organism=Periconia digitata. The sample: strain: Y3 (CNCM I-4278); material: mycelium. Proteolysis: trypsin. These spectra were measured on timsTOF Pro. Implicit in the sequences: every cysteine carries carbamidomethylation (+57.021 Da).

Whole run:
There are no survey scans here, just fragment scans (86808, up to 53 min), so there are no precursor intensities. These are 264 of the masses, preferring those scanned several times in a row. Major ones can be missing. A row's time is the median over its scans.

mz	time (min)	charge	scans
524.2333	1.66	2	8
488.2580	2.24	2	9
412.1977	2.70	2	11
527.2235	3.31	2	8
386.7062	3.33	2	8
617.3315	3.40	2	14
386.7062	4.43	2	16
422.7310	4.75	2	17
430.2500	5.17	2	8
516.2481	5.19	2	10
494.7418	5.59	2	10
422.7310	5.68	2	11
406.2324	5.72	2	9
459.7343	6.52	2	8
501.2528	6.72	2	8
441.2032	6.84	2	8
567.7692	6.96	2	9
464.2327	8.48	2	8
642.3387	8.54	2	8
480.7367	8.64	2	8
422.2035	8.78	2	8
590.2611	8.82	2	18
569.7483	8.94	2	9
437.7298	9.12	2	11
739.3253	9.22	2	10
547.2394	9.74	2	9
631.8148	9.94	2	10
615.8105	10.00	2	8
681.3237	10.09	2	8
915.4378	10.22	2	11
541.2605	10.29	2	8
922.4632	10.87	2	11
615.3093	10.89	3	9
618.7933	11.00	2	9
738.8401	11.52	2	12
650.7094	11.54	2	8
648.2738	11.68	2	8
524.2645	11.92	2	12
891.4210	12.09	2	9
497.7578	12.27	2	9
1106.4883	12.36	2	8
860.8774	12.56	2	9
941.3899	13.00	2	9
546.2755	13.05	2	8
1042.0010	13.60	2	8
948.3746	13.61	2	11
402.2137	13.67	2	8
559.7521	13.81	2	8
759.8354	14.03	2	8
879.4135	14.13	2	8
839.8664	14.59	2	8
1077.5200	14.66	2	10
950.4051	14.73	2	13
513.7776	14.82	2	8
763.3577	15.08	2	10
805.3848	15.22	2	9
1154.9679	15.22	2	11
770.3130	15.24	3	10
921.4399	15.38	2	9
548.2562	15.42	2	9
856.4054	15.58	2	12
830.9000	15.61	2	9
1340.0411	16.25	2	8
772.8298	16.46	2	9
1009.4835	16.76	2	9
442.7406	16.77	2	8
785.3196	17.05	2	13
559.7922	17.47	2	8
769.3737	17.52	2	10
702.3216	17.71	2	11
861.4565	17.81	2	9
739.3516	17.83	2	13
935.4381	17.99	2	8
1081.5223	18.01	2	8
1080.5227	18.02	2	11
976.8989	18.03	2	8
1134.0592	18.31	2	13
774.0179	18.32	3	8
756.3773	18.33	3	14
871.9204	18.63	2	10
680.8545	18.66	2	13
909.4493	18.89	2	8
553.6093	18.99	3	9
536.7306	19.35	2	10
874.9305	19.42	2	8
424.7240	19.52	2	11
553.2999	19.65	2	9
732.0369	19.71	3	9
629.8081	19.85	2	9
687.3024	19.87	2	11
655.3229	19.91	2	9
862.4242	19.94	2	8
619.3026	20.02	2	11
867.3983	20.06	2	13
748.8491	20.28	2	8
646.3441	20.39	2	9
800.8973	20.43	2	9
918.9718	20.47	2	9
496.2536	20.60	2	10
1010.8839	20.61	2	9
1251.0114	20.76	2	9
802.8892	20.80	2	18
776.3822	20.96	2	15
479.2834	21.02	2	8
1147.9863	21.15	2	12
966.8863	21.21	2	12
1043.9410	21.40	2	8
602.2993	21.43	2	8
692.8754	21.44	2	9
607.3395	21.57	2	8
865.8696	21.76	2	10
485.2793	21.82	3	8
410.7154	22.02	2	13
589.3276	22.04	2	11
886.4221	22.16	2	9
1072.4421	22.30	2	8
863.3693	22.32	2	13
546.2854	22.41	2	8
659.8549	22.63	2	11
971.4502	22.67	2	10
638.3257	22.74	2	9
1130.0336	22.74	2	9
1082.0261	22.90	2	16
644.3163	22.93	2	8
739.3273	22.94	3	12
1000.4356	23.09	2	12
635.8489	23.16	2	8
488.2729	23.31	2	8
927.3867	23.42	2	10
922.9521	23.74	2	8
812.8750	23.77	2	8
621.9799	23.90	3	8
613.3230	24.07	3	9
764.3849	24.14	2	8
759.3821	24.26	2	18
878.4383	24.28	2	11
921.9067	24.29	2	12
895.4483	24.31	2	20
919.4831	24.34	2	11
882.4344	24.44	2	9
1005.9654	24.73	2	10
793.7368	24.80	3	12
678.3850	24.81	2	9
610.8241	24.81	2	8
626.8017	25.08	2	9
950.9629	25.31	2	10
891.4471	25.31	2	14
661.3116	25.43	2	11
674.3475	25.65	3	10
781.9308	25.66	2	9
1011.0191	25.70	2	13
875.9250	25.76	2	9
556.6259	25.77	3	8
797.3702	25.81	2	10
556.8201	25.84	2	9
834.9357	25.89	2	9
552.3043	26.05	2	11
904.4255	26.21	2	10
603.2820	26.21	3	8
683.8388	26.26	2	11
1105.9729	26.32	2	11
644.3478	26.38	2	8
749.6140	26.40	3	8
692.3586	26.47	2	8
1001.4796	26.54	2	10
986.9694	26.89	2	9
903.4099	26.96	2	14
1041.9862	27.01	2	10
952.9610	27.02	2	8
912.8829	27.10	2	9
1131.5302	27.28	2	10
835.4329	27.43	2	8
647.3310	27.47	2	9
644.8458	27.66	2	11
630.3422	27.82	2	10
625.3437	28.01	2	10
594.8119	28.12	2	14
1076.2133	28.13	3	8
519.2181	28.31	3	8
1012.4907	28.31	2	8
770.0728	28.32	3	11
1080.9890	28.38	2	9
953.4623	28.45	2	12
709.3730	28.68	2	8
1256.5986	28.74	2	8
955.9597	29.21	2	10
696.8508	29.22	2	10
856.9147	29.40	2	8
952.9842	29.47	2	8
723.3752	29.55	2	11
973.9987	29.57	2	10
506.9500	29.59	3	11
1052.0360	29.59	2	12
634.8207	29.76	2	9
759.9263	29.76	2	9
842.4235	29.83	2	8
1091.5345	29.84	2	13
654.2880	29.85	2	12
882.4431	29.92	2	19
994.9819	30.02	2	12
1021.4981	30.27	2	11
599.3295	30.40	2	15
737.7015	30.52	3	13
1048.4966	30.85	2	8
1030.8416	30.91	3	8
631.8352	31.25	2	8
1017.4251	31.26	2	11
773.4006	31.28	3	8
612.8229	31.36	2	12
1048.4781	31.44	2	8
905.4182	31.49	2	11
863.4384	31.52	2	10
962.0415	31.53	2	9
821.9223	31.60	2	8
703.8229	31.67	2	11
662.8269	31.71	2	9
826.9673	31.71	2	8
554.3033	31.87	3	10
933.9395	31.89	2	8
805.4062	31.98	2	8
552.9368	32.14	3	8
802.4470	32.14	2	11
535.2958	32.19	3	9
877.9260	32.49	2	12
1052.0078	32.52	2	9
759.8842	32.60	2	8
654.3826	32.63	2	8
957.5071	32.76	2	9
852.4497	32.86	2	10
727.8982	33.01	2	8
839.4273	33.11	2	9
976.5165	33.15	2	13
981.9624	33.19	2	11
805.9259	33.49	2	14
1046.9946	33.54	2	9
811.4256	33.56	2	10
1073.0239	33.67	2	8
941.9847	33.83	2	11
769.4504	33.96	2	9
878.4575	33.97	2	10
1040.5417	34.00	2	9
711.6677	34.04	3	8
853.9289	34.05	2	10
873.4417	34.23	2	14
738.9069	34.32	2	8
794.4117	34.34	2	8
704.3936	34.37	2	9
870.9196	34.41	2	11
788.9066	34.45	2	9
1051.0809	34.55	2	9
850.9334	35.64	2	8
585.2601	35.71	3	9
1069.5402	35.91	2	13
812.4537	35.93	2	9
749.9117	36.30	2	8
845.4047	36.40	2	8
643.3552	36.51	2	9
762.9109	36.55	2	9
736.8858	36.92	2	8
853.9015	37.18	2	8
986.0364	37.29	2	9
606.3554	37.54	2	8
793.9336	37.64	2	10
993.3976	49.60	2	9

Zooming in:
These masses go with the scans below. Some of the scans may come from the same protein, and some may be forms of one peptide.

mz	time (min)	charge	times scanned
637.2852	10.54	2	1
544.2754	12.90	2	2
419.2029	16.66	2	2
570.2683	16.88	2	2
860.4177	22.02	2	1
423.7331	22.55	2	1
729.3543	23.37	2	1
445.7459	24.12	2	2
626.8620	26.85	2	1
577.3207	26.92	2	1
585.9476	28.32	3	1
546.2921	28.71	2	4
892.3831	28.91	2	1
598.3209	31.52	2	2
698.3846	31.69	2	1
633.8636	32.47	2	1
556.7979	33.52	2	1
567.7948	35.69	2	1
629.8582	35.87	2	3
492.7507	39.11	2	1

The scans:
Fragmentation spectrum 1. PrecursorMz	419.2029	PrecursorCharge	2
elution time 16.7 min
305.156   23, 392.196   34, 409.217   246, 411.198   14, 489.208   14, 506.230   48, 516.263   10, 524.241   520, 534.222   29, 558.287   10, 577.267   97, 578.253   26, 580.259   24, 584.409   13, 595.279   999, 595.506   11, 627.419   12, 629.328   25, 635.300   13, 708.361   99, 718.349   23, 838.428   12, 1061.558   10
Sequence: ELADSFR
Confidence in the match: 99%
Peak identities:
305.16 y2-NH3
392.20 y3-NH3
409.22 y3
506.23 y4-H2O
524.24 y4
577.27 y5-H2O
578.25 y5-NH3
595.28 y5
708.36 y6

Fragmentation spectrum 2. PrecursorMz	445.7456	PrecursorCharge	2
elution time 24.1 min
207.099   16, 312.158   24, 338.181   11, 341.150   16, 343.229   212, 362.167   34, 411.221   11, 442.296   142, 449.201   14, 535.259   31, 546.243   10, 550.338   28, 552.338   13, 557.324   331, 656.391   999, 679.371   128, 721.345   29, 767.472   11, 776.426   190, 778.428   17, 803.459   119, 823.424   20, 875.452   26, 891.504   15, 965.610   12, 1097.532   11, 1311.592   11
Sequence: SFVDVPVK
Confidence in the match: 99%
Peak identities:
343.23 y3
362.17 internal-FVD
411.22 internal-VDVP
442.30 y4
449.20 b4
557.32 y5
656.39 y6
803.46 y7

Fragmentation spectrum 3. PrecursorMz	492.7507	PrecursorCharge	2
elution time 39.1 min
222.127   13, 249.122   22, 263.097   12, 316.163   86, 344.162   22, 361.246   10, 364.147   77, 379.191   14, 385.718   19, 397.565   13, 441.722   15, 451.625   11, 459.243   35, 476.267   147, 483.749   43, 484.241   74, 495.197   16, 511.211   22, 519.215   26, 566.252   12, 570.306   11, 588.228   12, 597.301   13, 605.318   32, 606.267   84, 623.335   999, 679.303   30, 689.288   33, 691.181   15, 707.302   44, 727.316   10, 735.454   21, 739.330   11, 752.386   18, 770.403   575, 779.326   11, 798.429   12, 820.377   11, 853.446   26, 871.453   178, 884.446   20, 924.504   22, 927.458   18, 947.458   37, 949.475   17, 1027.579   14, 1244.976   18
Sequence: [Acetyl]-ATFFDTLK
Confidence in the match: 99%
Peak identities:
249.12 internal-TF
344.16 b3-H2O
361.25 y3
364.15 internal-FDT
459.24 y4-NH3
476.27 y4
483.75 prec-H2O 2+
484.24 prec-NH3 2+
605.32 y5-H2O
623.34 y5
707.30 b6-H2O
752.39 y6-H2O
770.40 y6
820.38 b7-H2O
853.45 y7-H2O
871.45 y7

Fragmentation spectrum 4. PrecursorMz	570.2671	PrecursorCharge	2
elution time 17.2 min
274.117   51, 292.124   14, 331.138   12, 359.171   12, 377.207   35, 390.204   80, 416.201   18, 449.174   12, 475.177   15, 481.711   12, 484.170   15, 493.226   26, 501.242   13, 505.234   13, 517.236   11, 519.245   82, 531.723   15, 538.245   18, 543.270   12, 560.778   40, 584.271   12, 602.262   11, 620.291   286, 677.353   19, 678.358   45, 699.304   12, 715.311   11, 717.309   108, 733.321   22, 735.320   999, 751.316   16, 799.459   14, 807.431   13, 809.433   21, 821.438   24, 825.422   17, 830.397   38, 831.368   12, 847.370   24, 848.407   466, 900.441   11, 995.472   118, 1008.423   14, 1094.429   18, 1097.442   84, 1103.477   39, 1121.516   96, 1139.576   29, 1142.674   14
Sequence: GSFLDTESQR
Confidence in the match: 99%
Peak identities:
274.12 b3-H2O
292.12 b3
390.20 y3
416.20 y7-NH3 2+
501.24 y4-H2O
519.25 y4
620.29 y5
717.31 y6-H2O
735.32 y6
830.40 y7-H2O
831.37 y7-NH3
848.41 y7
995.47 y8

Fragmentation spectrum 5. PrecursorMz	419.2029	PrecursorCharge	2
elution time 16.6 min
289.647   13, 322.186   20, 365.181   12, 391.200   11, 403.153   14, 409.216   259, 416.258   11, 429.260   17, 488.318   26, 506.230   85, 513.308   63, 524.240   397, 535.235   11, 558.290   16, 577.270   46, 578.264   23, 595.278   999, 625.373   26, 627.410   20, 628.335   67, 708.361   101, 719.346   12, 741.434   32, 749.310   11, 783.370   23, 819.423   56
The same precursor as scan 1 and at about the same time. The peaks in common include scan 1's y3, y4, y5 and y6.
Sequence: ELADSFR
Confidence in the match: 99%
Peak identities:
322.19 y2
409.22 y3
506.23 y4-H2O
524.24 y4
577.27 y5-H2O
595.28 y5
708.36 y6

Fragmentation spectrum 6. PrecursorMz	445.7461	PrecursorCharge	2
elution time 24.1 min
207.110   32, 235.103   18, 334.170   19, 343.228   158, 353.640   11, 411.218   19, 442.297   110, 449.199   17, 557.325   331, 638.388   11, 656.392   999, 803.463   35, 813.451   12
The same precursor as scan 2 and at about the same time. The peaks in common include that scan's b4, y3, y4, y5, y6 and y7.
Sequence: SFVDVPVK
Confidence in the match: 99%
Peak identities:
207.11 a2
235.10 b2
334.17 b3
343.23 y3
411.22 internal-VDVP
442.30 y4
449.20 b4
557.33 y5
638.39 y6-H2O
656.39 y6
803.46 y7

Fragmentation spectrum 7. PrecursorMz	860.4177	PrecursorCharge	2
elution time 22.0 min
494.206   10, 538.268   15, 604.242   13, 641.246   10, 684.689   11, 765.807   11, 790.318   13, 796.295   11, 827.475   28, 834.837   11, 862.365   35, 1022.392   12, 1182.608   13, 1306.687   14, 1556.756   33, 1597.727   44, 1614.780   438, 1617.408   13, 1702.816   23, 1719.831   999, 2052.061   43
Sequence: YPYNPNGSPQGITGVR
Confidence in the match: 60%
Lower-ranked matches: none of these [40%]
Peak identities:
827.48 y8
1182.61 y12
1556.76 y15

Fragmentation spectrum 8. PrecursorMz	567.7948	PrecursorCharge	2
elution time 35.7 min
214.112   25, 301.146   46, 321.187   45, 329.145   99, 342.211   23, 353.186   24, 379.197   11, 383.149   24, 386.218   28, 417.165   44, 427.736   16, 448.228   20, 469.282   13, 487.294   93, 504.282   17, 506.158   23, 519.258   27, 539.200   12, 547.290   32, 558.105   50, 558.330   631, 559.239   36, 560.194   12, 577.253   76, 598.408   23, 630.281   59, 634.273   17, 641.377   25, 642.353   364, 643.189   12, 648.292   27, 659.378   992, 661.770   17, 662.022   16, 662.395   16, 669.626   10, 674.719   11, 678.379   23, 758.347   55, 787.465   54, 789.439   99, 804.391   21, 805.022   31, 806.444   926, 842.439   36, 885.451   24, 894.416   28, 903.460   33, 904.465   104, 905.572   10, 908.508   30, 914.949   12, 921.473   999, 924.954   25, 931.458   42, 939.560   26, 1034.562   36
Sequence: [Carbamyl]-GLDFTAQALR
Confidence in the match: 85%
Lower-ranked matches: none of these [15%]
Peak identities:
301.15 a3
321.19 y6-H2O 2+
329.15 b3
342.21 y3-NH3
469.28 y4-H2O
487.29 y4
558.33 y5
577.25 b5
630.28 b6-H2O
642.35 y6-NH3
648.29 b6
659.38 y6
758.35 b7-H2O
806.44 y7
903.46 y8-H2O
921.47 y8
1034.56 y9

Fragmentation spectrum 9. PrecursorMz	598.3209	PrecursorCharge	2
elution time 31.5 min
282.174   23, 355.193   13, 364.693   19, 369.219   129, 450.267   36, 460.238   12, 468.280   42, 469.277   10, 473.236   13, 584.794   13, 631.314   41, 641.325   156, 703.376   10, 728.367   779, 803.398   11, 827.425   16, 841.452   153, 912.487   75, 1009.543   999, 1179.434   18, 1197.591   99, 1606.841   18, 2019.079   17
Sequence: SVPALPFDPPR
Confidence in the match: 99%
Peak identities:
355.19 b4
364.69 y6 2+
369.22 y3
450.27 b5-H2O
468.28 b5
473.24 internal-LPFD
631.31 y5
641.33 internal-PALPFD
728.37 y6
827.43 b8
841.45 y7
912.49 y8
1009.54 y9

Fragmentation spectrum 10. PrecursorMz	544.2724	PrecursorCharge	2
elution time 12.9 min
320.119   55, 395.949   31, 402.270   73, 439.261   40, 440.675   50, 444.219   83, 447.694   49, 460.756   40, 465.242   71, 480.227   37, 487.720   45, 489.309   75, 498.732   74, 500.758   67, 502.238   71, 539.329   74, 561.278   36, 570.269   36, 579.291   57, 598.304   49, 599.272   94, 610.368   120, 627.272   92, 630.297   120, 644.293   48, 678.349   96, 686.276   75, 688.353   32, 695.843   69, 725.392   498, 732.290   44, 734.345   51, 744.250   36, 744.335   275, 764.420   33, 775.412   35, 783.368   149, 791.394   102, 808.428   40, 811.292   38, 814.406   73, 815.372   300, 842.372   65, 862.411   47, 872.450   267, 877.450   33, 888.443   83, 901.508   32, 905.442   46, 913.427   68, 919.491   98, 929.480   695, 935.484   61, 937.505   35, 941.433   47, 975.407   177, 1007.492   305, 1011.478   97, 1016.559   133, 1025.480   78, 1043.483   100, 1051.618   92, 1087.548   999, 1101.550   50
Sequence: SAGFDAHVGVK
Confidence in the match: 99%
Peak identities:
320.12 internal-GFD
402.27 y4
465.24 y9 2+
500.76 y10 2+
539.33 y5
610.37 y6
686.28 b7
725.39 y7
842.37 b9
872.45 y8
929.48 y9
941.43 b10
1087.55 prec

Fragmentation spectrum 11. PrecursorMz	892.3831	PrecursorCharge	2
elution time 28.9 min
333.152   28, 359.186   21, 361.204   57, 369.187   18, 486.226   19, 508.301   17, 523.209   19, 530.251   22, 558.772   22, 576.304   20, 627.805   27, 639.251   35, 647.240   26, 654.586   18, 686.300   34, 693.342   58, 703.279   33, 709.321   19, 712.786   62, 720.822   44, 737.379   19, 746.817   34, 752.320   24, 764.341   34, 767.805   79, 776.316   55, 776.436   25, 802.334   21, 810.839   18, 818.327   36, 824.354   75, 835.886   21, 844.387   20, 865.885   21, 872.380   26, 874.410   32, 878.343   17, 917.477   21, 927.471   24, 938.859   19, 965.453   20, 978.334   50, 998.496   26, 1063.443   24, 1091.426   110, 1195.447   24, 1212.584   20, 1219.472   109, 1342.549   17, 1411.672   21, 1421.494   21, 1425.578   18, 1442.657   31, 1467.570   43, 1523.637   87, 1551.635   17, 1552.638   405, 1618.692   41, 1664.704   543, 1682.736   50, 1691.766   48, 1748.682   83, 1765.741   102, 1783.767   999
Sequence: not identified

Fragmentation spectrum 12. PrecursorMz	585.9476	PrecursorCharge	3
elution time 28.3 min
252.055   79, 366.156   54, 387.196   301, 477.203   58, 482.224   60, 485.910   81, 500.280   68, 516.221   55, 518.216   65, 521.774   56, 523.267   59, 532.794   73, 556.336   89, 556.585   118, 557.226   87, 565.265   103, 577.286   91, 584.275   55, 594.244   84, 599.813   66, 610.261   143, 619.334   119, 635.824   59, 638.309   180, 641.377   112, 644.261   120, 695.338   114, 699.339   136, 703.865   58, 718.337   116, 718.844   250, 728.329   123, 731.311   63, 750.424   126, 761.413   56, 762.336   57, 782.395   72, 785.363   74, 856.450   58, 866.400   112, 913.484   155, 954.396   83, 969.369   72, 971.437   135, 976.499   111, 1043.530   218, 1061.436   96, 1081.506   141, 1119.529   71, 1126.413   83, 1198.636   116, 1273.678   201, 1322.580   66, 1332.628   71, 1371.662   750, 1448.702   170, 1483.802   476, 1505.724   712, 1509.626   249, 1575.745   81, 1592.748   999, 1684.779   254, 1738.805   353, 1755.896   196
Sequence: APDTPPSVFLHGMDGSK
Confidence in the match: 40%
Lower-ranked matches: none of these [60%]
Peak identities:
366.16 y7 2+
482.22 b5
594.24 y6
728.33 y14-NH3 2+
731.31 y7
785.36 y15-H2O 2+
1332.63 b13-H2O
1371.66 y13
1684.78 y16

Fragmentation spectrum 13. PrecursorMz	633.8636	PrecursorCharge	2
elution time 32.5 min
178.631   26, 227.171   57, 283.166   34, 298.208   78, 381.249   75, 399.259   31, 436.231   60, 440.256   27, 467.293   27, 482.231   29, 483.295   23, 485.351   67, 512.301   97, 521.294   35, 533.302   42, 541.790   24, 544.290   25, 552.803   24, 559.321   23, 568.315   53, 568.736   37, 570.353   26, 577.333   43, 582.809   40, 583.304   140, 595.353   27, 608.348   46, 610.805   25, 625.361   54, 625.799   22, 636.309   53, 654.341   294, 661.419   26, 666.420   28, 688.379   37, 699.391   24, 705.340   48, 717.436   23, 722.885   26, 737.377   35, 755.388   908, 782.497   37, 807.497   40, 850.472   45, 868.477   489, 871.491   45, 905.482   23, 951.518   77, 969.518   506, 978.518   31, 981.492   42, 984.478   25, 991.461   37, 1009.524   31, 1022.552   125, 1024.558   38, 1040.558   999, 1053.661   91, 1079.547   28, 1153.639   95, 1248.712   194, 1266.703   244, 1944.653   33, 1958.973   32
Sequence: LLATLTAFTTSK
Confidence in the match: 99%
Peak identities:
227.17 b2
298.21 b3
381.25 b4-H2O
399.26 b4
436.23 y4
568.32 y11-H2O 2+
577.33 y11 2+
583.30 y5
625.36 prec-NH3 2+
654.34 y6
666.42 b7-H2O
737.38 y7-H2O
755.39 y7
850.47 y8-H2O
868.48 y8
951.52 y9-H2O
969.52 y9
1022.55 y10-H2O
1040.56 y10
1153.64 y11

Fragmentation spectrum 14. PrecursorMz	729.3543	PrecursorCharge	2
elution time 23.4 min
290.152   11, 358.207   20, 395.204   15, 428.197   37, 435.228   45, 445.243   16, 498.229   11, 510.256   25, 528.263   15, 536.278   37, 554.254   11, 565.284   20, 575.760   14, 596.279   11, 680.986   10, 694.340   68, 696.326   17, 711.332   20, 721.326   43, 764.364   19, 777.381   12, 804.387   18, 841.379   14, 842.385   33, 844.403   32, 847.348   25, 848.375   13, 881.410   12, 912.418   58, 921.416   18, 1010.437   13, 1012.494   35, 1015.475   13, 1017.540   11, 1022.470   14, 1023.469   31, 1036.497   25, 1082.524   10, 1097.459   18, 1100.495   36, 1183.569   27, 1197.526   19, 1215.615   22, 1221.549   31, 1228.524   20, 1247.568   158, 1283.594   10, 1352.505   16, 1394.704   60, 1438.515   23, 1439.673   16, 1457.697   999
Sequence: PIFSTAM[Oxidation]SATPYR
Confidence in the match: 99%
Peak identities:
358.21 b3
435.23 y3
445.24 b4
498.23 y9-H2O 2+
536.28 y4
694.34 y6
764.36 b7
777.38 y7-CH4SO
841.38 y7
912.42 y8
1023.47 b10
1036.50 y10-CH4SO
1100.50 y10
1183.57 y11-CH4SO
1247.57 y11
1283.59 b12
1457.70 prec

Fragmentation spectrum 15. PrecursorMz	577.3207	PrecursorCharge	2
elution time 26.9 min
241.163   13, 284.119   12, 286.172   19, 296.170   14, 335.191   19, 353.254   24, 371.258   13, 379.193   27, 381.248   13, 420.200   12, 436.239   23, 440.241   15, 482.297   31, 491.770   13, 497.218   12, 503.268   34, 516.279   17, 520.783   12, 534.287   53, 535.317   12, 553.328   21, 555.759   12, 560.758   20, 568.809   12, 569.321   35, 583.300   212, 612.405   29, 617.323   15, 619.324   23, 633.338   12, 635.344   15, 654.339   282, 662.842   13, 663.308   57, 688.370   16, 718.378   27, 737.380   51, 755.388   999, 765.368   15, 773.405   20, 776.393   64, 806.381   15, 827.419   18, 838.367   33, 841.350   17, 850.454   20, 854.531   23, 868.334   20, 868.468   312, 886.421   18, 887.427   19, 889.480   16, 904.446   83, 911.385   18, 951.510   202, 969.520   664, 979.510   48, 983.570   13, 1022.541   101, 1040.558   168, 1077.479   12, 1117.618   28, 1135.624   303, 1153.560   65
Against scan 13, this peptide measures about 113.09 Da lighter. Recurring here: that scan's y4, y5, y6, y7, y8, y9 and y10. Moved by the same mass, divided by the ion's charge: that scan's b4 to 286.17 (b3 here), y11 2+ to 520.78 (y10 2+ here).
Sequence: LATLTAFTTSK
Confidence in the match: 99%
Peak identities:
286.17 b3
335.19 y3
381.25 b4-H2O
436.24 y4
482.30 b5-H2O
520.78 y10 2+
553.33 b6-H2O
568.81 prec-NH3 2+
583.30 y5
654.34 y6
737.38 y7-H2O
755.39 y7
850.45 y8-H2O
868.47 y8
951.51 y9-H2O
969.52 y9
1022.54 y10-H2O
1040.56 y10

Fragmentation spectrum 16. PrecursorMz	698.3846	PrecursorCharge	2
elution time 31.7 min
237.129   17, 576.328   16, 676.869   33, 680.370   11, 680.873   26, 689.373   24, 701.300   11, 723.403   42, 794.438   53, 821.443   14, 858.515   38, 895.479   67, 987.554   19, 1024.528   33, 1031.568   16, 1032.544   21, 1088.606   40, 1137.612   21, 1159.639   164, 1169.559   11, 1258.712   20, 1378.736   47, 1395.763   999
Sequence: HVATEGLLWLTR
Confidence in the match: 99%
Peak identities:
237.13 b2
689.37 prec-H2O 2+
821.44 b8
858.52 y7
987.55 y8
1088.61 y9
1159.64 y10
1258.71 y11
1395.76 prec

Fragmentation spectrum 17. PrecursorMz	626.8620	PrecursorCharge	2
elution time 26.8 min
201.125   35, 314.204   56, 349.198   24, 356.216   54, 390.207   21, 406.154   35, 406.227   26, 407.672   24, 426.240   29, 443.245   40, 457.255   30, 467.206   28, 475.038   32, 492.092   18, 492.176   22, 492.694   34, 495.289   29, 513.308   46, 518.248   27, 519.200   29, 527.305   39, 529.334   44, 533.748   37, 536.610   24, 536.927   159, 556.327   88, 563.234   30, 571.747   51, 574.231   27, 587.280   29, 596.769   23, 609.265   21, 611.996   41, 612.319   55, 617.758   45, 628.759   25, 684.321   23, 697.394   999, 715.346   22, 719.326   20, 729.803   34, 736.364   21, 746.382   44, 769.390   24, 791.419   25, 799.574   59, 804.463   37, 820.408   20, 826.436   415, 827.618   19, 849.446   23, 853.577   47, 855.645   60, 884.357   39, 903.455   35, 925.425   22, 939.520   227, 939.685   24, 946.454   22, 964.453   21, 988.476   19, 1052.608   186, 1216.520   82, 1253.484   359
Sequence: TVLIEPSPQLR
Confidence in the match: 99%
Peak identities:
201.13 b2
314.20 b3
349.20 y6 2+
356.22 internal-LIE
513.31 y4
556.33 b5
697.39 y6
826.44 y7
939.52 y8
1052.61 y9

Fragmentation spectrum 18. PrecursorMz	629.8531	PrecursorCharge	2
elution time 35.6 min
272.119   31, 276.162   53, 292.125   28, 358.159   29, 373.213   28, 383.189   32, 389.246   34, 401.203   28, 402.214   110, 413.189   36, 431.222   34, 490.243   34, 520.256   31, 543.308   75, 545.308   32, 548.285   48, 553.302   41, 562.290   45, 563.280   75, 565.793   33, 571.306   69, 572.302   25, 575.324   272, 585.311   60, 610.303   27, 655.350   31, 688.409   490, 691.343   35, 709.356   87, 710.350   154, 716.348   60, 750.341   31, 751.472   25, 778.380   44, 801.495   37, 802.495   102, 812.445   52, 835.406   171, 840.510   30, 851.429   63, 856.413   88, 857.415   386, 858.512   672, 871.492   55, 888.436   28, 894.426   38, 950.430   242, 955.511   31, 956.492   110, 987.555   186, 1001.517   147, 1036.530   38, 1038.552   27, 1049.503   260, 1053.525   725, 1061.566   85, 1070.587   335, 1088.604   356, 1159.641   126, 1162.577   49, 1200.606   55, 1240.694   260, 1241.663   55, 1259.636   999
Against scan 16, this peptide measures about 137.06 Da lighter. Shared peaks include scan 16's y7, y8, y9 and y10.
Sequence: VATEGLLWLTR
Confidence in the match: 99%
Peak identities:
276.16 y2
383.19 b4-H2O
389.25 y3
401.20 b4
543.31 a6
553.30 b6-H2O
571.31 b6
575.32 y4
688.41 y5
801.50 y6
840.51 y7-H2O
858.51 y7
987.56 y8
1070.59 y9-H2O
1088.60 y9
1159.64 y10

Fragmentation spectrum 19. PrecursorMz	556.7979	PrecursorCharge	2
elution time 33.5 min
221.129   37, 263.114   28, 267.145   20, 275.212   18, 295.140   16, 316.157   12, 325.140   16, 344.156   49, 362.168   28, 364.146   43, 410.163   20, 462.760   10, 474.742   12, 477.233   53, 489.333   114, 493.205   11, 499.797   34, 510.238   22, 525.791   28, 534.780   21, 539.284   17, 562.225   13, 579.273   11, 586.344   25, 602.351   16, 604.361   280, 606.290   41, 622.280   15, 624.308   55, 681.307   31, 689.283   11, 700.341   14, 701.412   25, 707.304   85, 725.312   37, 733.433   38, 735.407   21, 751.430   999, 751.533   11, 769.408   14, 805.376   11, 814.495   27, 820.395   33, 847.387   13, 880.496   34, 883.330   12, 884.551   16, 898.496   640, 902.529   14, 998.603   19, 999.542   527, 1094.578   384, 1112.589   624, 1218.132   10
Relative to scan 3, this peptide measures about 128.09 Da heavier. Shifted by that mass: scan 3's y3 to 489.33 (y4 here), y4 to 604.36 (y5 here), y5 to 751.43 (y6 here), y6 to 898.50 (y7 here), y7 to 999.54 (y8 here).
Sequence: [Acetyl]-ATFFDTLKK
Confidence in the match: 99%
Peak identities:
267.15 internal-FF-CO
295.14 internal-FF
344.16 b3-H2O
362.17 b3
364.15 internal-FDT
474.74 b8-H2O 2+
477.23 internal-FDTL
489.33 y4
604.36 y5
707.30 b6-H2O
725.31 b6
751.43 y6
898.50 y7
999.54 y8
1112.59 prec

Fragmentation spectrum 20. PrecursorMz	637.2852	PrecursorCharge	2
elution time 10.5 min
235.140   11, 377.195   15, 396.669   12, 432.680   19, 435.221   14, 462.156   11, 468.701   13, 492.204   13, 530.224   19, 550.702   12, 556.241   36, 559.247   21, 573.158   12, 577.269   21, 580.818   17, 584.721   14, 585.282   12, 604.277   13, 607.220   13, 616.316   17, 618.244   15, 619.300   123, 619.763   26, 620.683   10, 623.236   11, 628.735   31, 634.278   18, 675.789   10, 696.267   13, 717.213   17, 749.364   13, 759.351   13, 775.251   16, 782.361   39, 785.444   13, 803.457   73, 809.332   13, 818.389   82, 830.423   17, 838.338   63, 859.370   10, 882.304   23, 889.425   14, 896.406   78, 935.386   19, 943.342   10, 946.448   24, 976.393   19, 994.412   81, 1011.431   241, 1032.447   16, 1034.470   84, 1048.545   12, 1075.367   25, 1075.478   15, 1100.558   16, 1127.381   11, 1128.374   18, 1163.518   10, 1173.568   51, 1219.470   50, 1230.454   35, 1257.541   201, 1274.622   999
Sequence: YVDNYGNATEK
Confidence in the match: 90%
Peak identities:
235.14 a2
492.20 b4
619.30 y6
782.36 y7
896.41 y8
994.41 y9-NH3
1011.43 y9

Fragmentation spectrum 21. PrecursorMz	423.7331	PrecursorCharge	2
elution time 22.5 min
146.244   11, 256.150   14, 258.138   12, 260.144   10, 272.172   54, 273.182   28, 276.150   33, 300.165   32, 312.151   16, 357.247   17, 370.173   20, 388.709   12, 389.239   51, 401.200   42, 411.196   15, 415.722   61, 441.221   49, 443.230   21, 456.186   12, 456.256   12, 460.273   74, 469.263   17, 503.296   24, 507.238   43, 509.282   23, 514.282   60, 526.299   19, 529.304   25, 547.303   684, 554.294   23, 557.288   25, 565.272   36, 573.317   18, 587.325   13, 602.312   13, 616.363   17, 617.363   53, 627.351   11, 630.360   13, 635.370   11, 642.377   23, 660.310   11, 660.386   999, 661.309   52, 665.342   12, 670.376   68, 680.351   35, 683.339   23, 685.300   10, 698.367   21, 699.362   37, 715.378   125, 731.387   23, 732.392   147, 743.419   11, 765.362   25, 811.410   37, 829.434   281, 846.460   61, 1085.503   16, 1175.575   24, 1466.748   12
Sequence: WLSALEK
Confidence in the match: 95%
Peak identities:
258.14 y2-H2O
272.17 a2
276.15 y2
300.17 b2
389.24 y3
401.20 internal-SALE
460.27 y4
529.30 y5-H2O
547.30 y5
642.38 y6-H2O
660.39 y6
846.46 prec

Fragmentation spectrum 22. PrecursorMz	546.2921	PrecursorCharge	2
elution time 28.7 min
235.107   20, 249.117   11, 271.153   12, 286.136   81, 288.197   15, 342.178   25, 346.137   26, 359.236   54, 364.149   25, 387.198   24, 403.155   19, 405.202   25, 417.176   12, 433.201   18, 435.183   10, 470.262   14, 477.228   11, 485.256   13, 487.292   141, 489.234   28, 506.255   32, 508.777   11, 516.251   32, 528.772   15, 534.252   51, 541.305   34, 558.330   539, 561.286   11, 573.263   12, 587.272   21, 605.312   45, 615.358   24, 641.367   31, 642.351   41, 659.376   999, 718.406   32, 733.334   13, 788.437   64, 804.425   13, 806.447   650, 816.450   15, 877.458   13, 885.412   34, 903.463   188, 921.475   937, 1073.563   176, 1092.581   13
Compared with scan 8, the neutral mass is about 43.01 Da lighter. The peaks in common include scan 8's y4, y5, y6, y7 and y8. Shifted by that mass: scan 8's b3 to 286.14, b5 to 534.25.
Sequence: GLDFTAQALR
Confidence in the match: 99%
Peak identities:
271.15 y5-NH3 2+
286.14 b3
288.20 y2
346.14 internal-DFT-H2O
359.24 y3
364.15 internal-DFT
433.20 b4
435.18 internal-DFTA
470.26 y4-NH3
477.23 internal-LDFT
487.29 y4
506.26 a5
508.78 y9-H2O 2+
534.25 b5
541.31 y5-NH3
558.33 y5
587.27 b6-H2O
641.37 y6-H2O
642.35 y6-NH3
659.38 y6
733.33 b7
788.44 y7-H2O
806.45 y7
903.46 y8-H2O
921.48 y8

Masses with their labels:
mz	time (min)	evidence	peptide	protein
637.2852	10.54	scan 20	YVDNYGNATEK	Phosphoribosylformylglycinamidine synthase (A0A9W4U5Z1)
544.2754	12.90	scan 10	SAGFDAHVGVK	SUR7-domain-containing protein (A0A9W4UG22)
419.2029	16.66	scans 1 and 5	ELADSFR	Glycolipid transfer protein domain-containing protein (A0A9W4TZ33)
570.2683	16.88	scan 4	GSFLDTESQR	SUR7-domain-containing protein (A0A9W4UG22)
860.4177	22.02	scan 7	YPYNPNGSPQGITGVR (uncertain)	Phosphoribosylformylglycinamidine synthase (A0A9W4U5Z1), if the peptide is right
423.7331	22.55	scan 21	WLSALEK	Glycolipid transfer protein domain-containing protein (A0A9W4TZ33)
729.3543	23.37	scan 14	PIFSTAM[Oxidation]SATPYR	Glycolipid transfer protein domain-containing protein (A0A9W4TZ33)
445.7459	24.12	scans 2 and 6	SFVDVPVK	Glycolipid transfer protein domain-containing protein (A0A9W4TZ33)
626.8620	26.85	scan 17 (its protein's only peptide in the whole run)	TVLIEPSPQLR	Synaptobrevin (A0A9W4UB16) (rests on one peptide)
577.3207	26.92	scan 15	LATLTAFTTSK	Glycolipid transfer protein domain-containing protein (A0A9W4TZ33)
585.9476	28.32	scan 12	APDTPPSVFLHGMDGSK (only a guess)	Phosphoribosylformylglycinamidine synthase (A0A9W4U5Z1), if the peptide is right
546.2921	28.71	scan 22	GLDFTAQALR	Glycolipid transfer protein domain-containing protein (A0A9W4TZ33)
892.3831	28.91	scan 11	unassigned	-
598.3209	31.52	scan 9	SVPALPFDPPR	SUR7-domain-containing protein (A0A9W4UG22)
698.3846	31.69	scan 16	HVATEGLLWLTR	Glycolipid transfer protein domain-containing protein (A0A9W4TZ33)
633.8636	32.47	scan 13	LLATLTAFTTSK	Glycolipid transfer protein domain-containing protein (A0A9W4TZ33)
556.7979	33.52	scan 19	[Acetyl]-ATFFDTLKK	Glycolipid transfer protein domain-containing protein (A0A9W4TZ33)
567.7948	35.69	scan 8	[Carbamyl]-GLDFTAQALR	Glycolipid transfer protein domain-containing protein (A0A9W4TZ33)
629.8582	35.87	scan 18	VATEGLLWLTR	Glycolipid transfer protein domain-containing protein (A0A9W4TZ33)
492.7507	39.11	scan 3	[Acetyl]-ATFFDTLK	Glycolipid transfer protein domain-containing protein (A0A9W4TZ33)

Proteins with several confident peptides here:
- Scans 1, 2, 3, 5, 6, 8, 13, 14, 15, 16, 18, 19, 21 and 22: 11 peptides of Glycolipid transfer protein domain-containing protein (PDIGIT_LOCUS157, A0A9W4TZ33). These scans cover residues 2-18, 88-109, 118-124, 141-153 and 174-192 of its 196 residues.
- Scans 4, 9 and 10: 3 peptides of SUR7-domain-containing protein (PDIGIT_LOCUS8899, A0A9W4UG22). These scans cover residues 80-90, 177-187 and 234-243 of its 251 residues.